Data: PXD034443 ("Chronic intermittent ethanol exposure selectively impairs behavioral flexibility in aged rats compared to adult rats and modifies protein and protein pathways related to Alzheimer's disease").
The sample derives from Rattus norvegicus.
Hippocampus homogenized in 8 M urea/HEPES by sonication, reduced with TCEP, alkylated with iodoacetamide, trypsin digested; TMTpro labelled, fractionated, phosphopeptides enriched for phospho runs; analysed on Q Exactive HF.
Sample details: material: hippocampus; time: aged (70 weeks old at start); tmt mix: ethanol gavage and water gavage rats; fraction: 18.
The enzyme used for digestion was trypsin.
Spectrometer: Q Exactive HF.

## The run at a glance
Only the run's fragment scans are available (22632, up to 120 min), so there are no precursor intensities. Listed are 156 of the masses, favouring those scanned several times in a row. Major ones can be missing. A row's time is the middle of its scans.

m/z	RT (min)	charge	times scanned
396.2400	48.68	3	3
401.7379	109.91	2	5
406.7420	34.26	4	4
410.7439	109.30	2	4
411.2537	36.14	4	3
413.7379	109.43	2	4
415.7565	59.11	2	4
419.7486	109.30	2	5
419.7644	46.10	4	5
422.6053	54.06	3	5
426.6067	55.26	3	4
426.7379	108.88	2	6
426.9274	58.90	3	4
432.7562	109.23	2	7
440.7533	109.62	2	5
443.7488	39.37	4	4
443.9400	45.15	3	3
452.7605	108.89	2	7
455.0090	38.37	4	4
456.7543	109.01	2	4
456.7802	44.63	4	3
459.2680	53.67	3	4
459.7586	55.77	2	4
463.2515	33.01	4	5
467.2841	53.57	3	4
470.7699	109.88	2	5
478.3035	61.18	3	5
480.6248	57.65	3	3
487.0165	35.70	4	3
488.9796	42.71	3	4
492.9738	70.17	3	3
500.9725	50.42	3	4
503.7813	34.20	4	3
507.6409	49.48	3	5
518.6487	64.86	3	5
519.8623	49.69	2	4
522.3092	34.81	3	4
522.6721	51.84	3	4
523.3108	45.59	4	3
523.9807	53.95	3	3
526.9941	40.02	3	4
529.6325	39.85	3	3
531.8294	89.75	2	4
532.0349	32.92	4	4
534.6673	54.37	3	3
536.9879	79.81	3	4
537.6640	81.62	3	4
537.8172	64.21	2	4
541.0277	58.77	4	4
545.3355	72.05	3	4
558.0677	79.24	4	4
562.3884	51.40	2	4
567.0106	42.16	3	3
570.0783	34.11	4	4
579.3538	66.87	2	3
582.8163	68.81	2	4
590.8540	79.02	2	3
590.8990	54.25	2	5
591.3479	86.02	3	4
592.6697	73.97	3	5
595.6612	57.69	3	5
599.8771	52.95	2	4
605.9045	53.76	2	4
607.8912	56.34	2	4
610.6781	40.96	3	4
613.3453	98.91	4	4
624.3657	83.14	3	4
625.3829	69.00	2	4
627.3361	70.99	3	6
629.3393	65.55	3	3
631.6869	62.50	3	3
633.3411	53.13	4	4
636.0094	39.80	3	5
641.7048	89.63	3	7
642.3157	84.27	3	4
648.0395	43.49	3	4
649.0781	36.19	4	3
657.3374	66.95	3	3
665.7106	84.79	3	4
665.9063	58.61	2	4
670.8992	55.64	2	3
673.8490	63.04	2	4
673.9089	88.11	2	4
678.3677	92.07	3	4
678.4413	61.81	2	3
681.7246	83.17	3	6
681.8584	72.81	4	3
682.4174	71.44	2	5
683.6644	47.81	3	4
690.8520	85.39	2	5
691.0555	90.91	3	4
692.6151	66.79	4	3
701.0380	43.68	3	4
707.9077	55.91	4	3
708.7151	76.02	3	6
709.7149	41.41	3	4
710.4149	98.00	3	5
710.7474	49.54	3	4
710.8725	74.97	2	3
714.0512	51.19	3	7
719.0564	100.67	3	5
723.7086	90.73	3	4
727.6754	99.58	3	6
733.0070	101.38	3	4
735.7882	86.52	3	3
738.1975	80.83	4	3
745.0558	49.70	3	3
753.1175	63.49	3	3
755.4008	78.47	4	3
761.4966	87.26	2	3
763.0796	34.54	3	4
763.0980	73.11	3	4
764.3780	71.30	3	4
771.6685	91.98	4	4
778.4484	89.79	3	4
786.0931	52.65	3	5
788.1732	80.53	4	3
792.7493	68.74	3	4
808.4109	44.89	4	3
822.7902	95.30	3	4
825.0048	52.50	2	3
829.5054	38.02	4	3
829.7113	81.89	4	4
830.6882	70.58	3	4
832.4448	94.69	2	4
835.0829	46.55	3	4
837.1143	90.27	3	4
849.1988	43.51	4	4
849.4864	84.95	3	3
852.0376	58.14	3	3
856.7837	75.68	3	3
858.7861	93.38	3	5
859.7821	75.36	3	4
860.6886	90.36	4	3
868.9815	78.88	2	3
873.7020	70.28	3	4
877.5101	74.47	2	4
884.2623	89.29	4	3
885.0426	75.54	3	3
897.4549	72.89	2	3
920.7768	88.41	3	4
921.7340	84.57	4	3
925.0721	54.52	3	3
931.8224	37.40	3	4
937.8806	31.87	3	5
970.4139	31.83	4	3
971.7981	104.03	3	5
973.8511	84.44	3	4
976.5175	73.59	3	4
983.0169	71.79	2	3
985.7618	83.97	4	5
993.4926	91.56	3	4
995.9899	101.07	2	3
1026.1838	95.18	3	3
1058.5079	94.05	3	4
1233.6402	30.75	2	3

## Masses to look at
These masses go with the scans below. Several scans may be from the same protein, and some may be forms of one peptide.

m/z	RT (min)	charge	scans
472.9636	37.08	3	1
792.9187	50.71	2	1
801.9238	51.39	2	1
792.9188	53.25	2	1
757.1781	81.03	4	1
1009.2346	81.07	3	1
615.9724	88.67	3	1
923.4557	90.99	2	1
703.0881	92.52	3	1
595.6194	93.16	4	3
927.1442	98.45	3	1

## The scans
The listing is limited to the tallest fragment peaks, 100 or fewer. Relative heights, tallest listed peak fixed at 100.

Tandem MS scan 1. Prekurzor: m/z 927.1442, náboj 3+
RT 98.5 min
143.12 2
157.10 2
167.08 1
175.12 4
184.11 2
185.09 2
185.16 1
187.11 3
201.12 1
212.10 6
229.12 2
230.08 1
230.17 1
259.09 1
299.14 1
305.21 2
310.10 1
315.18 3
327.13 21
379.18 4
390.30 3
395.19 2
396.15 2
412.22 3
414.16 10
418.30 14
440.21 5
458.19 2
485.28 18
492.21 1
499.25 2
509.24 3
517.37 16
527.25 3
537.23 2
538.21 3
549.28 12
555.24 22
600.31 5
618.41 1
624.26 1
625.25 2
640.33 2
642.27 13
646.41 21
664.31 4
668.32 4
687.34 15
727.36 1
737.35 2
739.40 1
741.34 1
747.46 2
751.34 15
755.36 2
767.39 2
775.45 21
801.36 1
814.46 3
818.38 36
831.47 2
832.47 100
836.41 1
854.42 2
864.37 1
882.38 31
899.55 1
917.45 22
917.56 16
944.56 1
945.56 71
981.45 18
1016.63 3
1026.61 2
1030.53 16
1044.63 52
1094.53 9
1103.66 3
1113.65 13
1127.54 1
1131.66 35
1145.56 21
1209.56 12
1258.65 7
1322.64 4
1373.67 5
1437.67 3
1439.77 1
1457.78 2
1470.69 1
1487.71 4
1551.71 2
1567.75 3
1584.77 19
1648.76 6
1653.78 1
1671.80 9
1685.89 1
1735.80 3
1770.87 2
Fragment assignments:
internal SP-CO 157.10
internal SP-H2O 167.08
y1 175.12
internal PN-CO 184.11
internal SP 185.09
internal VS 187.11
internal VE-CO 201.12
internal PN 212.10
internal VE 229.12
internal ND 230.08
internal EE 259.09
internal SPN 299.14
tag ion 305.21
y3-CH4SO 315.18
internal PND 327.13
y3 379.18
a1 390.30
internal SPND 414.16
b1 418.30
internal PNDL 440.21
internal NDLD 458.19
y5-CH4SO 485.28
b2 517.37
y5 549.28
internal PNDLD 555.24
y6-CH4SO 600.31
a3 618.41
b3 646.41
y6 664.31
internal PNDLDL 668.32
y7-CH4SO 687.34
a4 747.46
y7 751.34
b4 775.45
b5-H2O 814.46
y8-CH4SO 818.38
b5 832.47
y8-H2O 864.37
y8 882.38
y9-CH4SO 917.45
a6 917.56
b6 945.56
y9 981.45
a7 1016.63
b7-H2O 1026.61
y10-CH4SO 1030.53
b7 1044.63
y10 1094.53
a8 1103.66
b8-H2O 1113.65
b8 1131.66
y11-CH4SO 1145.56
y11 1209.56
y12-CH4SO 1258.65
y12 1322.64
y13-CH4SO 1373.67
y13 1437.67
b11-H2O 1439.77
b11 1457.78
y14-CH4SO 1487.71
y14 1551.71
y15-CH4SO 1584.77
y15 1648.76
y16-CH4SO 1671.80
b13 1685.89
y16 1735.80
y17-CH4SO 1770.87
Peptide call: [TMTpro]-LVEEGIVSPNDLDLVMSDGLGM[Oxidation]R
Match confidence: confident

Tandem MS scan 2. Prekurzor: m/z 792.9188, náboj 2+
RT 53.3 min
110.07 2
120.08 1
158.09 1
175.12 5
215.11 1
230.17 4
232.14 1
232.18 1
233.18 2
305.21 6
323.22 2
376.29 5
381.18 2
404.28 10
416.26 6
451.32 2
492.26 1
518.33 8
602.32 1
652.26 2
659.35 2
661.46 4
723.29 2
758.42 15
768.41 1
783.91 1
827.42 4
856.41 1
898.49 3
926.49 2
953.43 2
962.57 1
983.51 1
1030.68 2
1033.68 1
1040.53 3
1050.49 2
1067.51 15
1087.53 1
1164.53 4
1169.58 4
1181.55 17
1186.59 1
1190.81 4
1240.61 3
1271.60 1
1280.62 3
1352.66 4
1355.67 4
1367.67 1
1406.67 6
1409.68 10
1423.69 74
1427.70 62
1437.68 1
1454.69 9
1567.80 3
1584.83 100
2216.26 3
Fragment assignments:
y1-NH3 158.09
y1 175.12
y2-NH3 215.11
y2 232.14
tag ion 305.21
a1 376.29
b1 404.28
y4 416.26
b2 518.33
y6 602.32
y7 659.35
y8 758.42
p-H2O++ 783.91
b5 827.42
y9-NH3 856.41
a6 898.49
b6 926.49
y10-NH3 953.43
b7 983.51
b8 1040.53
y11-NH3 1050.49
y11 1067.51
y12-NH3 1164.53
b9 1169.58
y12 1181.55
b10 1240.61
p 1584.83
Peptide call: [TMTpro]-VNPD[Dehydrated]DVGGEALGR
Match confidence: likely
Runners-up: [TMTpro]-VNPDD[Dehydrated]VGGEALGR [unlikely]

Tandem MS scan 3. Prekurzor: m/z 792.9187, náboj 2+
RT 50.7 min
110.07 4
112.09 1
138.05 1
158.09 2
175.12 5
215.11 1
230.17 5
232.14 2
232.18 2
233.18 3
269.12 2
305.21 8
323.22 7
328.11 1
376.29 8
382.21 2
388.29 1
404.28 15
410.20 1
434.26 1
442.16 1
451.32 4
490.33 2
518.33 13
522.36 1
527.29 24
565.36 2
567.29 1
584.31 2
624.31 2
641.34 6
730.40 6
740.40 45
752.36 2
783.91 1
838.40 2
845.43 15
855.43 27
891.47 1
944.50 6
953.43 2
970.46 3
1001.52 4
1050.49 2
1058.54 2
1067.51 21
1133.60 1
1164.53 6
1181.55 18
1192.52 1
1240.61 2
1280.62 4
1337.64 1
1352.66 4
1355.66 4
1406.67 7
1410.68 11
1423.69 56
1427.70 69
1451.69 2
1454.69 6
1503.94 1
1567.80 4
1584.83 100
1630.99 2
Fragment assignments:
R-NH3 immonium 112.09
y1-NH3 158.09
y1 175.12
y2-NH3 215.11
y2 232.14
tag ion 305.21
internal PDD 328.11
a1 376.29
b1 404.28
internal NPDD 442.16
a2 490.33
b2 518.33
y5 527.29
y6-NH3 567.29
y6 584.31
y7-NH3 624.31
y7 641.34
b4 730.40
y8 740.40
p-H2O++ 783.91
y9-NH3 838.40
b5 845.43
y9 855.43
b6 944.50
y10-NH3 953.43
y10 970.46
b7 1001.52
y11-NH3 1050.49
b8 1058.54
y11 1067.51
y12-NH3 1164.53
y12 1181.55
b10 1240.61
p 1584.83
Peptide call: [TMTpro]-VNPDDVGGE[Dehydrated]ALGR
Match confidence: probable

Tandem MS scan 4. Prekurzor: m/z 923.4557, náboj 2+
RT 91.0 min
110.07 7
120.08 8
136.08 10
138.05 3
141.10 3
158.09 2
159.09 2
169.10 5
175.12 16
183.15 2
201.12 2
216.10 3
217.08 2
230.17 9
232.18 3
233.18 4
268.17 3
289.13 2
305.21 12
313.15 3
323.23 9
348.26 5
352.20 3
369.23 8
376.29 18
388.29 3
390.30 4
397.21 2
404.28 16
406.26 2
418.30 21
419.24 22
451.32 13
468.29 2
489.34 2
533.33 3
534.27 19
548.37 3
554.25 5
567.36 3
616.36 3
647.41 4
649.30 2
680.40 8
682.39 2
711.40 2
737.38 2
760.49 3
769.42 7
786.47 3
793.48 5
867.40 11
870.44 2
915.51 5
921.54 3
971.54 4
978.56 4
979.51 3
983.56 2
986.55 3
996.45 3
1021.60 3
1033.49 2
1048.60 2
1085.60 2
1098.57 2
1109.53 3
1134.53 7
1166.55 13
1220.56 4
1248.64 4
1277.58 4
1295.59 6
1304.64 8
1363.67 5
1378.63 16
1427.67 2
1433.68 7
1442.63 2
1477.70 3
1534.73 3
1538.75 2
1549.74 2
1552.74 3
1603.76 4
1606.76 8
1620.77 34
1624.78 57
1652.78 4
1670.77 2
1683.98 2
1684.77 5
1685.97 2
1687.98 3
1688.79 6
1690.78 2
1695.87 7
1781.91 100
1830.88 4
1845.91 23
Fragment assignments:
F immonium 120.08
y1-NH3 158.09
y1 175.12
y2-NH3 289.13
tag ion 305.21
a1 376.29
b1 404.28
y3 419.24
y4 534.27
b3-CH4SO 616.36
y5 649.30
b4 737.38
b5-CH4SO 786.47
y7 867.40
b6-CH4SO 915.51
b6 979.51
b7-CH4SO 986.55
y8 996.45
y9 1109.53
y10 1166.55
b9-CH4SO 1248.64
y11-H2O 1277.58
y11 1295.59
b10-CH4SO 1363.67
y12-CH4SO 1378.63
b10 1427.67
y12 1442.63
p 1845.91
Peptide call: [TMTpro]-VM[Oxidation]EGLEAFDDLMR
Match confidence: confident

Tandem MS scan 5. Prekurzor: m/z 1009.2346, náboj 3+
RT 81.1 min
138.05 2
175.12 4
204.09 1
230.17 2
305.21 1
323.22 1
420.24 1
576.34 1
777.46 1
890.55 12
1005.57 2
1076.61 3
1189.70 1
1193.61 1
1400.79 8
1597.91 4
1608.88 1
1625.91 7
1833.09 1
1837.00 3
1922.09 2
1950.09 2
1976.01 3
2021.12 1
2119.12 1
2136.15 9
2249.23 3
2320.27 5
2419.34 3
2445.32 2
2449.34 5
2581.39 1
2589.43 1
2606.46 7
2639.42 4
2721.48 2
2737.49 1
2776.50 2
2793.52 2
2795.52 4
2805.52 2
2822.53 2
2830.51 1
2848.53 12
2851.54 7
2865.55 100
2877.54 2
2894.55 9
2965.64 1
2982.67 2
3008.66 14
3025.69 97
Fragment assignments:
y1 175.12
tag ion 305.21
b1 420.24
b2 576.34
y7 777.46
y8 890.55
y9 1005.57
y10 1076.61
y11 1189.70
b8 1193.61
y13 1400.79
a9 1597.91
b9-NH3 1608.88
b9 1625.91
y14 1833.09
b11 1837.00
a12 1922.09
b12 1950.09
b13 2021.12
b14-NH3 2119.12
b14 2136.15
b15 2249.23
b16 2320.27
b17 2419.34
y21-NH3 2589.43
y21 2606.46
b19 2639.42
b20-NH3 2721.48
p 3025.69
Peptide call: [TMTpro]-DRPFMGGQK[TMTpro]PNLADLAVYGVLR
Match confidence: confident

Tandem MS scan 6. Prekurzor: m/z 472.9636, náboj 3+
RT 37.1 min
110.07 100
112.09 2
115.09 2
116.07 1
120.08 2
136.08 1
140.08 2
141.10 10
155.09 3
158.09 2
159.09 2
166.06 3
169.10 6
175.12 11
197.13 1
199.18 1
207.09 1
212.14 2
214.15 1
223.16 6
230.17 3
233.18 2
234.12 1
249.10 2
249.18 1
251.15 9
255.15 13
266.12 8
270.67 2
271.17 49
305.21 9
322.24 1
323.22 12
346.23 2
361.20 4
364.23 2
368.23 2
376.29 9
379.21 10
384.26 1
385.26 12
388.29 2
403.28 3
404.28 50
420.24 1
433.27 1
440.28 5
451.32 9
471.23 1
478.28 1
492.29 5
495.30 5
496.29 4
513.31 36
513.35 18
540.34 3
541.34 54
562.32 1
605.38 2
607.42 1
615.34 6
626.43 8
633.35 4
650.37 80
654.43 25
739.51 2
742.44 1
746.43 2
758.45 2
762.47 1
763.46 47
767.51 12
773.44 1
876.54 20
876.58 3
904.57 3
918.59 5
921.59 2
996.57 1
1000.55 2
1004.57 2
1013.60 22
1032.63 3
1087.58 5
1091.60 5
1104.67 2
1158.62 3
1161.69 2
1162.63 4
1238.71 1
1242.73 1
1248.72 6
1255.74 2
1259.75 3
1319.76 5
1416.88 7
Fragment assignments:
H immonium 110.07
R-NH3 immonium 112.09
y1-NH3 158.09
y1 175.12
internal HL-CO 223.16
internal HL 251.15
y2-NH3 255.15
internal HQ 266.12
b2++ 271.17
tag ion 305.21
internal HLL 364.23
y3-NH3 368.23
a1 376.29
internal LHQ 379.21
b4++ 384.26
y3 385.26
b1 404.28
internal LLHQ 492.29
y4-H2O 495.30
y4-NH3 496.29
y4 513.31
a2 513.35
b2 541.34
a3 626.43
y5-NH3 633.35
y5 650.37
b3 654.43
a4 739.51
y6-NH3 746.43
y6 763.46
b4 767.51
y7 876.54
a5 876.58
b5 904.57
y8-NH3 996.57
y8 1013.60
b6 1032.63
p 1416.88
Peptide call: [TMTpro]-VHLLHQLPR
Match confidence: confident

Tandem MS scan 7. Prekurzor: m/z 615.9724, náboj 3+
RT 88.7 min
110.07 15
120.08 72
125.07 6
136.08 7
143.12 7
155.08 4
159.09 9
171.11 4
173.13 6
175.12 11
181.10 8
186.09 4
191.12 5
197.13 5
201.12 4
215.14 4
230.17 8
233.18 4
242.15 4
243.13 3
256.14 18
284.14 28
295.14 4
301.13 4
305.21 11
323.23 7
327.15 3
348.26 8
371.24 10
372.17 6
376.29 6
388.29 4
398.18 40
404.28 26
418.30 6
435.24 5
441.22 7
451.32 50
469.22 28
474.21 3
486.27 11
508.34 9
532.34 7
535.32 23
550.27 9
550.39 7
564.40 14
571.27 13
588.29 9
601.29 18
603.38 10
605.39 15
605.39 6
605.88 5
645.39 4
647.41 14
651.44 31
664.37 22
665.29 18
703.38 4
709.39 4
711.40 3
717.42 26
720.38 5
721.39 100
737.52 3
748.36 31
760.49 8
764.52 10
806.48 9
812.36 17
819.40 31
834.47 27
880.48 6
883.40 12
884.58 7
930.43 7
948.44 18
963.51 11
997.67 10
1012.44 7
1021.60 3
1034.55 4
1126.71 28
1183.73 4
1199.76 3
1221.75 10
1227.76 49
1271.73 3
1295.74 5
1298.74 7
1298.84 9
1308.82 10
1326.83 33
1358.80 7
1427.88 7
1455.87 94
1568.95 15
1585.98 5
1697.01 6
Fragment assignments:
F immonium 120.08
y1 175.12
tag ion 305.21
y3-CH4SO 371.24
a1 376.29
b1 404.28
y3 435.24
y4-CH4SO 486.27
b2 535.32
y4 550.27
y5-CH4SO 601.29
b3 664.37
y5 665.29
b4-H2O 703.38
b4 721.39
y6-CH4SO 748.36
a5 806.48
y6 812.36
y7-CH4SO 819.40
b5 834.47
y7 883.40
y8-CH4SO 948.44
b6 963.51
y8 1012.44
b7 1034.55
Peptide call: [TMTpro]-VMEGLEAFDDLM[Oxidation]R
Match confidence: confident

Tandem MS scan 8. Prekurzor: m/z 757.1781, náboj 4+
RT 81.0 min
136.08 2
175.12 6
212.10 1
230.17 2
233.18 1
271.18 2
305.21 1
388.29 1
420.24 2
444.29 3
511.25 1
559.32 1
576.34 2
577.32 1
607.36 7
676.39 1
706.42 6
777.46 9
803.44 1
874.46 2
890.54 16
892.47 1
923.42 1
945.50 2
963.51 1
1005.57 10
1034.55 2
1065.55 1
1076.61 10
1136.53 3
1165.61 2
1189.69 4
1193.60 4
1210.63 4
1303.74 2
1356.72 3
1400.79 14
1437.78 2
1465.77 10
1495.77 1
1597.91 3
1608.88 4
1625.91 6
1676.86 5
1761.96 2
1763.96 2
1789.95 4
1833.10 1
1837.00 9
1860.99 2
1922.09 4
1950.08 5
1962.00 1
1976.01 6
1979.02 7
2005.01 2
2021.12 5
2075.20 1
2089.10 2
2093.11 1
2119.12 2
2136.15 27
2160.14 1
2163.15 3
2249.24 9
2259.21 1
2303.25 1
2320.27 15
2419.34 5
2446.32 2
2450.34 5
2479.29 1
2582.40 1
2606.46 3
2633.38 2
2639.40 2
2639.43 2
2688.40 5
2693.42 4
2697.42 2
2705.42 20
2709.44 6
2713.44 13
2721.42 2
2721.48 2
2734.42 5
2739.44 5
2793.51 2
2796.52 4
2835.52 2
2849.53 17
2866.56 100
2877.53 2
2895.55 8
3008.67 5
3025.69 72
Same neutral mass as scan 5, at another charge and at about the same time. Recurring here: that scan's y7, y8, y9, y10, y11, y13, y14 and y21.
Fragment assignments:
Y immonium 136.08
y1 175.12
y2-NH3 271.18
tag ion 305.21
b1 420.24
y4 444.29
internal PNLAD 511.25
b2-NH3 559.32
b2 576.34
y5 607.36
y6 706.42
y7 777.46
b4-NH3 803.44
y8 890.54
y9 1005.57
b7 1065.55
y10 1076.61
a8 1165.61
y11 1189.69
b8 1193.60
y12 1303.74
y13 1400.79
a9 1597.91
b9-NH3 1608.88
b9 1625.91
y14 1833.10
b11 1837.00
a12 1922.09
b12 1950.08
b13 2021.12
y17 2075.20
b14-NH3 2119.12
b14 2136.15
b15 2249.24
b16-NH3 2303.25
b16 2320.27
b17 2419.34
y20 2450.34
b18 2582.40
y21 2606.46
b19 2639.43
b20-NH3 2721.48
p 3025.69
Peptide call: [TMTpro]-DRPFMGGQK[TMTpro]PNLADLAVYGVLR
Match confidence: confident

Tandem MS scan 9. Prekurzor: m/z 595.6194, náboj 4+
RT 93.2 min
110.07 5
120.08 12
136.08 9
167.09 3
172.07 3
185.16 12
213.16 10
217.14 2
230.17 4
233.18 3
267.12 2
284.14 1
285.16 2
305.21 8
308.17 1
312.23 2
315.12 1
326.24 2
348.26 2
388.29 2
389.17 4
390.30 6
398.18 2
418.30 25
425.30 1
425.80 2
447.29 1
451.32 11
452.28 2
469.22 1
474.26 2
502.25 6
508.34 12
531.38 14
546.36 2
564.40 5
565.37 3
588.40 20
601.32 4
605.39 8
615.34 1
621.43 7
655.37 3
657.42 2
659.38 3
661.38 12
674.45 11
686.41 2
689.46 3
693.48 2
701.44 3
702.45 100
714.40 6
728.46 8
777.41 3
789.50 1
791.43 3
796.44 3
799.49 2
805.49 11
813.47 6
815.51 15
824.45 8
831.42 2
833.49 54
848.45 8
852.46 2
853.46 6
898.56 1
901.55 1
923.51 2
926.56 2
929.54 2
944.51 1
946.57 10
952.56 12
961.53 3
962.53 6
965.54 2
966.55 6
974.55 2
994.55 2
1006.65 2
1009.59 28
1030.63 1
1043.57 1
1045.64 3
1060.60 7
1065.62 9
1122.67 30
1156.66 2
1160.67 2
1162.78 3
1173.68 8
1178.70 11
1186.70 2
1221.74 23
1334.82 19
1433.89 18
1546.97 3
Fragment assignments:
H immonium 110.07
internal GN 172.07
internal IV-CO 185.16
internal IV 213.16
internal LGN 285.16
tag ion 305.21
internal H[Carbamidomethyl]L 308.17
internal VIV 312.23
internal IVI 326.24
internal GHH[Carbamidomethyl] 389.17
a1 390.30
b1 418.30
y1 451.32
internal LGHH[Carbamidomethyl] 502.25
y2 508.34
b2 531.38
b3 588.40
y3 621.43
a4 674.45
b4 702.45
a5 805.49
y4 815.51
b5 833.49
b6-NH3 929.54
b6 946.57
y5 952.56
y6 1009.59
b7 1045.64
y7 1122.67
y8 1221.74
y9 1334.82
y10 1433.89
y11 1546.97
Peptide call: [TMTpro]-LLGNMIVIVLGHH[Carbamidomethyl]LGK[TMTpro]
Match confidence: likely

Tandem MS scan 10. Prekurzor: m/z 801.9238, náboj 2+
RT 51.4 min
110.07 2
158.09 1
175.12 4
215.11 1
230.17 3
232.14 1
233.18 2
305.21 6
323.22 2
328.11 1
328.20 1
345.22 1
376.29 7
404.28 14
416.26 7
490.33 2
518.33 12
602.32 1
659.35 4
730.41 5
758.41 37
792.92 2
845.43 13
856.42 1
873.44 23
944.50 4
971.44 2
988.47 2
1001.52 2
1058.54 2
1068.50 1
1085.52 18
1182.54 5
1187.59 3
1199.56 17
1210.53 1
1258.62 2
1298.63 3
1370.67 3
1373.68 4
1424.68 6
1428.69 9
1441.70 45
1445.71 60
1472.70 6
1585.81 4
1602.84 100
Compared with scan 3, the neutral mass is about 18.01 Da heavier. Shared peaks include that scan's b2, b4, b5, b6, b7, b8, y1 and y2. Shifted by that mass: scan 3's b10 to 1258.62, y6 to 602.32, y7 to 659.35, y8 to 758.41, y9 to 873.44.
Fragment assignments:
y1-NH3 158.09
y1 175.12
y2-NH3 215.11
y2 232.14
tag ion 305.21
internal PDD 328.11
y3-NH3 328.20
y3 345.22
a1 376.29
b1 404.28
y4 416.26
a2 490.33
b2 518.33
y6 602.32
y7 659.35
b4 730.41
y8 758.41
p-H2O++ 792.92
b5 845.43
y9-NH3 856.42
y9 873.44
b6 944.50
y10-NH3 971.44
y10 988.47
b7 1001.52
b8 1058.54
y11-NH3 1068.50
y11 1085.52
y12-NH3 1182.54
b9 1187.59
y12 1199.56
b10 1258.62
p 1602.84
Peptide call: [TMTpro]-VNPDDVGGEALGR
Match confidence: confident

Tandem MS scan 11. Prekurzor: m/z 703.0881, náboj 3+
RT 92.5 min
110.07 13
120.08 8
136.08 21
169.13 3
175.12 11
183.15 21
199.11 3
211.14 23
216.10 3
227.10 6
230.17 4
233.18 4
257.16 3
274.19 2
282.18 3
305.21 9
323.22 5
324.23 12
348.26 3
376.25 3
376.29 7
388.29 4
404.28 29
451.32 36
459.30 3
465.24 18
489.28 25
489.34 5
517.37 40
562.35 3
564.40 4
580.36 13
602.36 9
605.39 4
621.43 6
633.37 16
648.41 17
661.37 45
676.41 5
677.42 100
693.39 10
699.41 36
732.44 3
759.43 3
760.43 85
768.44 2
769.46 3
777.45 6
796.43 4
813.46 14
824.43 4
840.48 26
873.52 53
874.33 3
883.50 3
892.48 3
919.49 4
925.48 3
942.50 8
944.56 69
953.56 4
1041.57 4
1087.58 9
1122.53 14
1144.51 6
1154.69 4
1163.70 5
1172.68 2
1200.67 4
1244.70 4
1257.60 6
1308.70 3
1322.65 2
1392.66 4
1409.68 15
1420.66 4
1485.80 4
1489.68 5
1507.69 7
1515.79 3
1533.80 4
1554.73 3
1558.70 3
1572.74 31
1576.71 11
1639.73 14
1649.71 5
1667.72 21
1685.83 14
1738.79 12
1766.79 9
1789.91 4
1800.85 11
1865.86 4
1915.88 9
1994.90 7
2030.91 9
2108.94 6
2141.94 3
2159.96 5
Fragment assignments:
Y immonium 136.08
internal PL-CO 183.15
internal PE-CO 199.11
internal PL 211.14
internal PE 227.10
internal LAP 282.18
tag ion 305.21
internal PLL 324.23
y1 451.32
b1 465.24
y2-H2O 562.35
y2 580.36
a3 633.37
b3 661.37
y3 677.42
a4 732.44
b4 760.43
y4 840.48
b5 873.52
b6 944.56
y5 953.56
b8 1154.69
y7 1163.70
Peptide call: [TMTpro]-C[Carbamidomethyl]PVVLAPLLYPEK[TMTpro]
Match confidence: confident

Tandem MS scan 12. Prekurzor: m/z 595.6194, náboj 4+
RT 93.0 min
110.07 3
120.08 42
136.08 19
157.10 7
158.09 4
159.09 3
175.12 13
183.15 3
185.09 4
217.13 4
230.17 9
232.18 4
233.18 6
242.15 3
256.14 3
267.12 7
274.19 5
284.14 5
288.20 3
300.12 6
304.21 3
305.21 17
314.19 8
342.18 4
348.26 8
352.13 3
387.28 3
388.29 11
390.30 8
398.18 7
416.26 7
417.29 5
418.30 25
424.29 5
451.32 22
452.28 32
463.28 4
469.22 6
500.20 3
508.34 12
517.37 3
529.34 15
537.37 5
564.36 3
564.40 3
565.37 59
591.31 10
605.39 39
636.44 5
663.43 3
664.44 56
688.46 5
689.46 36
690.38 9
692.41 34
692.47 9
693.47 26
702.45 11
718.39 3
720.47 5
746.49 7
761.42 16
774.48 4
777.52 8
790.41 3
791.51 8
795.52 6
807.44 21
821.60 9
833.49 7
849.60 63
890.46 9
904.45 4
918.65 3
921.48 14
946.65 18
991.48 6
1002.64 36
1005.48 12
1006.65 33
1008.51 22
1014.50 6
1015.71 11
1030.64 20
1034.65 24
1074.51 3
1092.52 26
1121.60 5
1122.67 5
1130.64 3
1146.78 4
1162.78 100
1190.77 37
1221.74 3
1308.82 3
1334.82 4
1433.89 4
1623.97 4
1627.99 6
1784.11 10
Fragment assignments:
H immonium 110.07
tag ion 305.21
a1 390.30
b1 418.30
y1 451.32
y2 508.34
b4 702.45
b5 833.49
y7 1122.67
y8 1221.74
y9 1334.82
y10 1433.89
Peptide call: [TMTpro]-LLGNMIVIVLGHH[Carbamidomethyl]LGK[TMTpro]
Match confidence: unlikely
Runners-up: [TMTpro]-LLGNMIVIVLGH[Carbamidomethyl]HLGK[TMTpro] [unlikely]

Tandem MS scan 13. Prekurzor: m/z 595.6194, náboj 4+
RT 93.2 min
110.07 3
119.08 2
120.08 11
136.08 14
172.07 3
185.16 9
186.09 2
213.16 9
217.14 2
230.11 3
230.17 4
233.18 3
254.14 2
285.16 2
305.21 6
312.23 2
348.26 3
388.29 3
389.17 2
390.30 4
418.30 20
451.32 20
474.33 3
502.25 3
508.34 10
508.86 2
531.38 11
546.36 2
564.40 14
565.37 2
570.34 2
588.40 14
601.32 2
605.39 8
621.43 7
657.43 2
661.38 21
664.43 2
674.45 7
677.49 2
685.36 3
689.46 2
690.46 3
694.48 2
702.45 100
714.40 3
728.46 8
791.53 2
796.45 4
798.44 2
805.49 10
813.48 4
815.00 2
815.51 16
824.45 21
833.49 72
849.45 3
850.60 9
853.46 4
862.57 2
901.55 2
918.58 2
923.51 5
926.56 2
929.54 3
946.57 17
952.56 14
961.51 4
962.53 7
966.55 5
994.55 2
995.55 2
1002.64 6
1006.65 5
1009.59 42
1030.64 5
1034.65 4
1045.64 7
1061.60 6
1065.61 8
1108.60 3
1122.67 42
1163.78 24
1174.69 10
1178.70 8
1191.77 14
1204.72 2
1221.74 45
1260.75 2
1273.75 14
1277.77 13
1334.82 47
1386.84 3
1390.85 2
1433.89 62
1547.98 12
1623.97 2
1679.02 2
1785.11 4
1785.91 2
Fragment assignments:
H immonium 110.07
internal GN 172.07
internal IV-CO 185.16
internal IV 213.16
internal LGN 285.16
tag ion 305.21
internal VIV 312.23
internal GHH[Carbamidomethyl] 389.17
a1 390.30
b1 418.30
y1 451.32
internal LGHH[Carbamidomethyl] 502.25
y2 508.34
b2 531.38
b3 588.40
y3 621.43
a4 674.45
b4 702.45
a5 805.49
y4 815.51
b5 833.49
a6 918.58
b6-NH3 929.54
b6 946.57
y5 952.56
y6 1009.59
b7 1045.64
y7 1122.67
y8 1221.74
y9 1334.82
y10 1433.89
Peptide call: [TMTpro]-LLGNMIVIVLGHH[Carbamidomethyl]LGK[TMTpro]
Match confidence: likely

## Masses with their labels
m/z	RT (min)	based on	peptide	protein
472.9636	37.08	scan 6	[TMTpro]-VHLLHQLPR	Ttyh1
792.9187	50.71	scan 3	[TMTpro]-VNPDDVGGE[Dehydrated]ALGR	Hbb (or a close relative)
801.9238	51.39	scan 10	[TMTpro]-VNPDDVGGEALGR	Hbb (or a close relative)
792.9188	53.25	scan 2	[TMTpro]-VNPD[Dehydrated]DVGGEALGR (site uncertain)	Hbb (or a close relative)
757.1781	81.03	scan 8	[TMTpro]-DRPFMGGQK[TMTpro]PNLADLAVYGVLR	Ptges2
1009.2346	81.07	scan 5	[TMTpro]-DRPFMGGQK[TMTpro]PNLADLAVYGVLR	Ptges2
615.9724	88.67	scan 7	[TMTpro]-VMEGLEAFDDLM[Oxidation]R	Ptges2
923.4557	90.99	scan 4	[TMTpro]-VM[Oxidation]EGLEAFDDLMR	Ptges2
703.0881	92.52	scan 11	[TMTpro]-C[Carbamidomethyl]PVVLAPLLYPEK[TMTpro]	Cnot1
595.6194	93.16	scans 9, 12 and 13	[TMTpro]-LLGNMIVIVLGHH[Carbamidomethyl]LGK[TMTpro] (uncertain)	Hbb (or a close relative), if the peptide is right
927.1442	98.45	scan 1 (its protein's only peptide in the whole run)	[TMTpro]-LVEEGIVSPNDLDLVMSDGLGM[Oxidation]R	Cryl1 (rests on one peptide)

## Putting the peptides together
- Scans 4, 5, 7 and 8: 2 peptides of Prostaglandin E synthase 2 (Ptges2, D4AE56). These scans cover residues 320-354 of its 392 residues.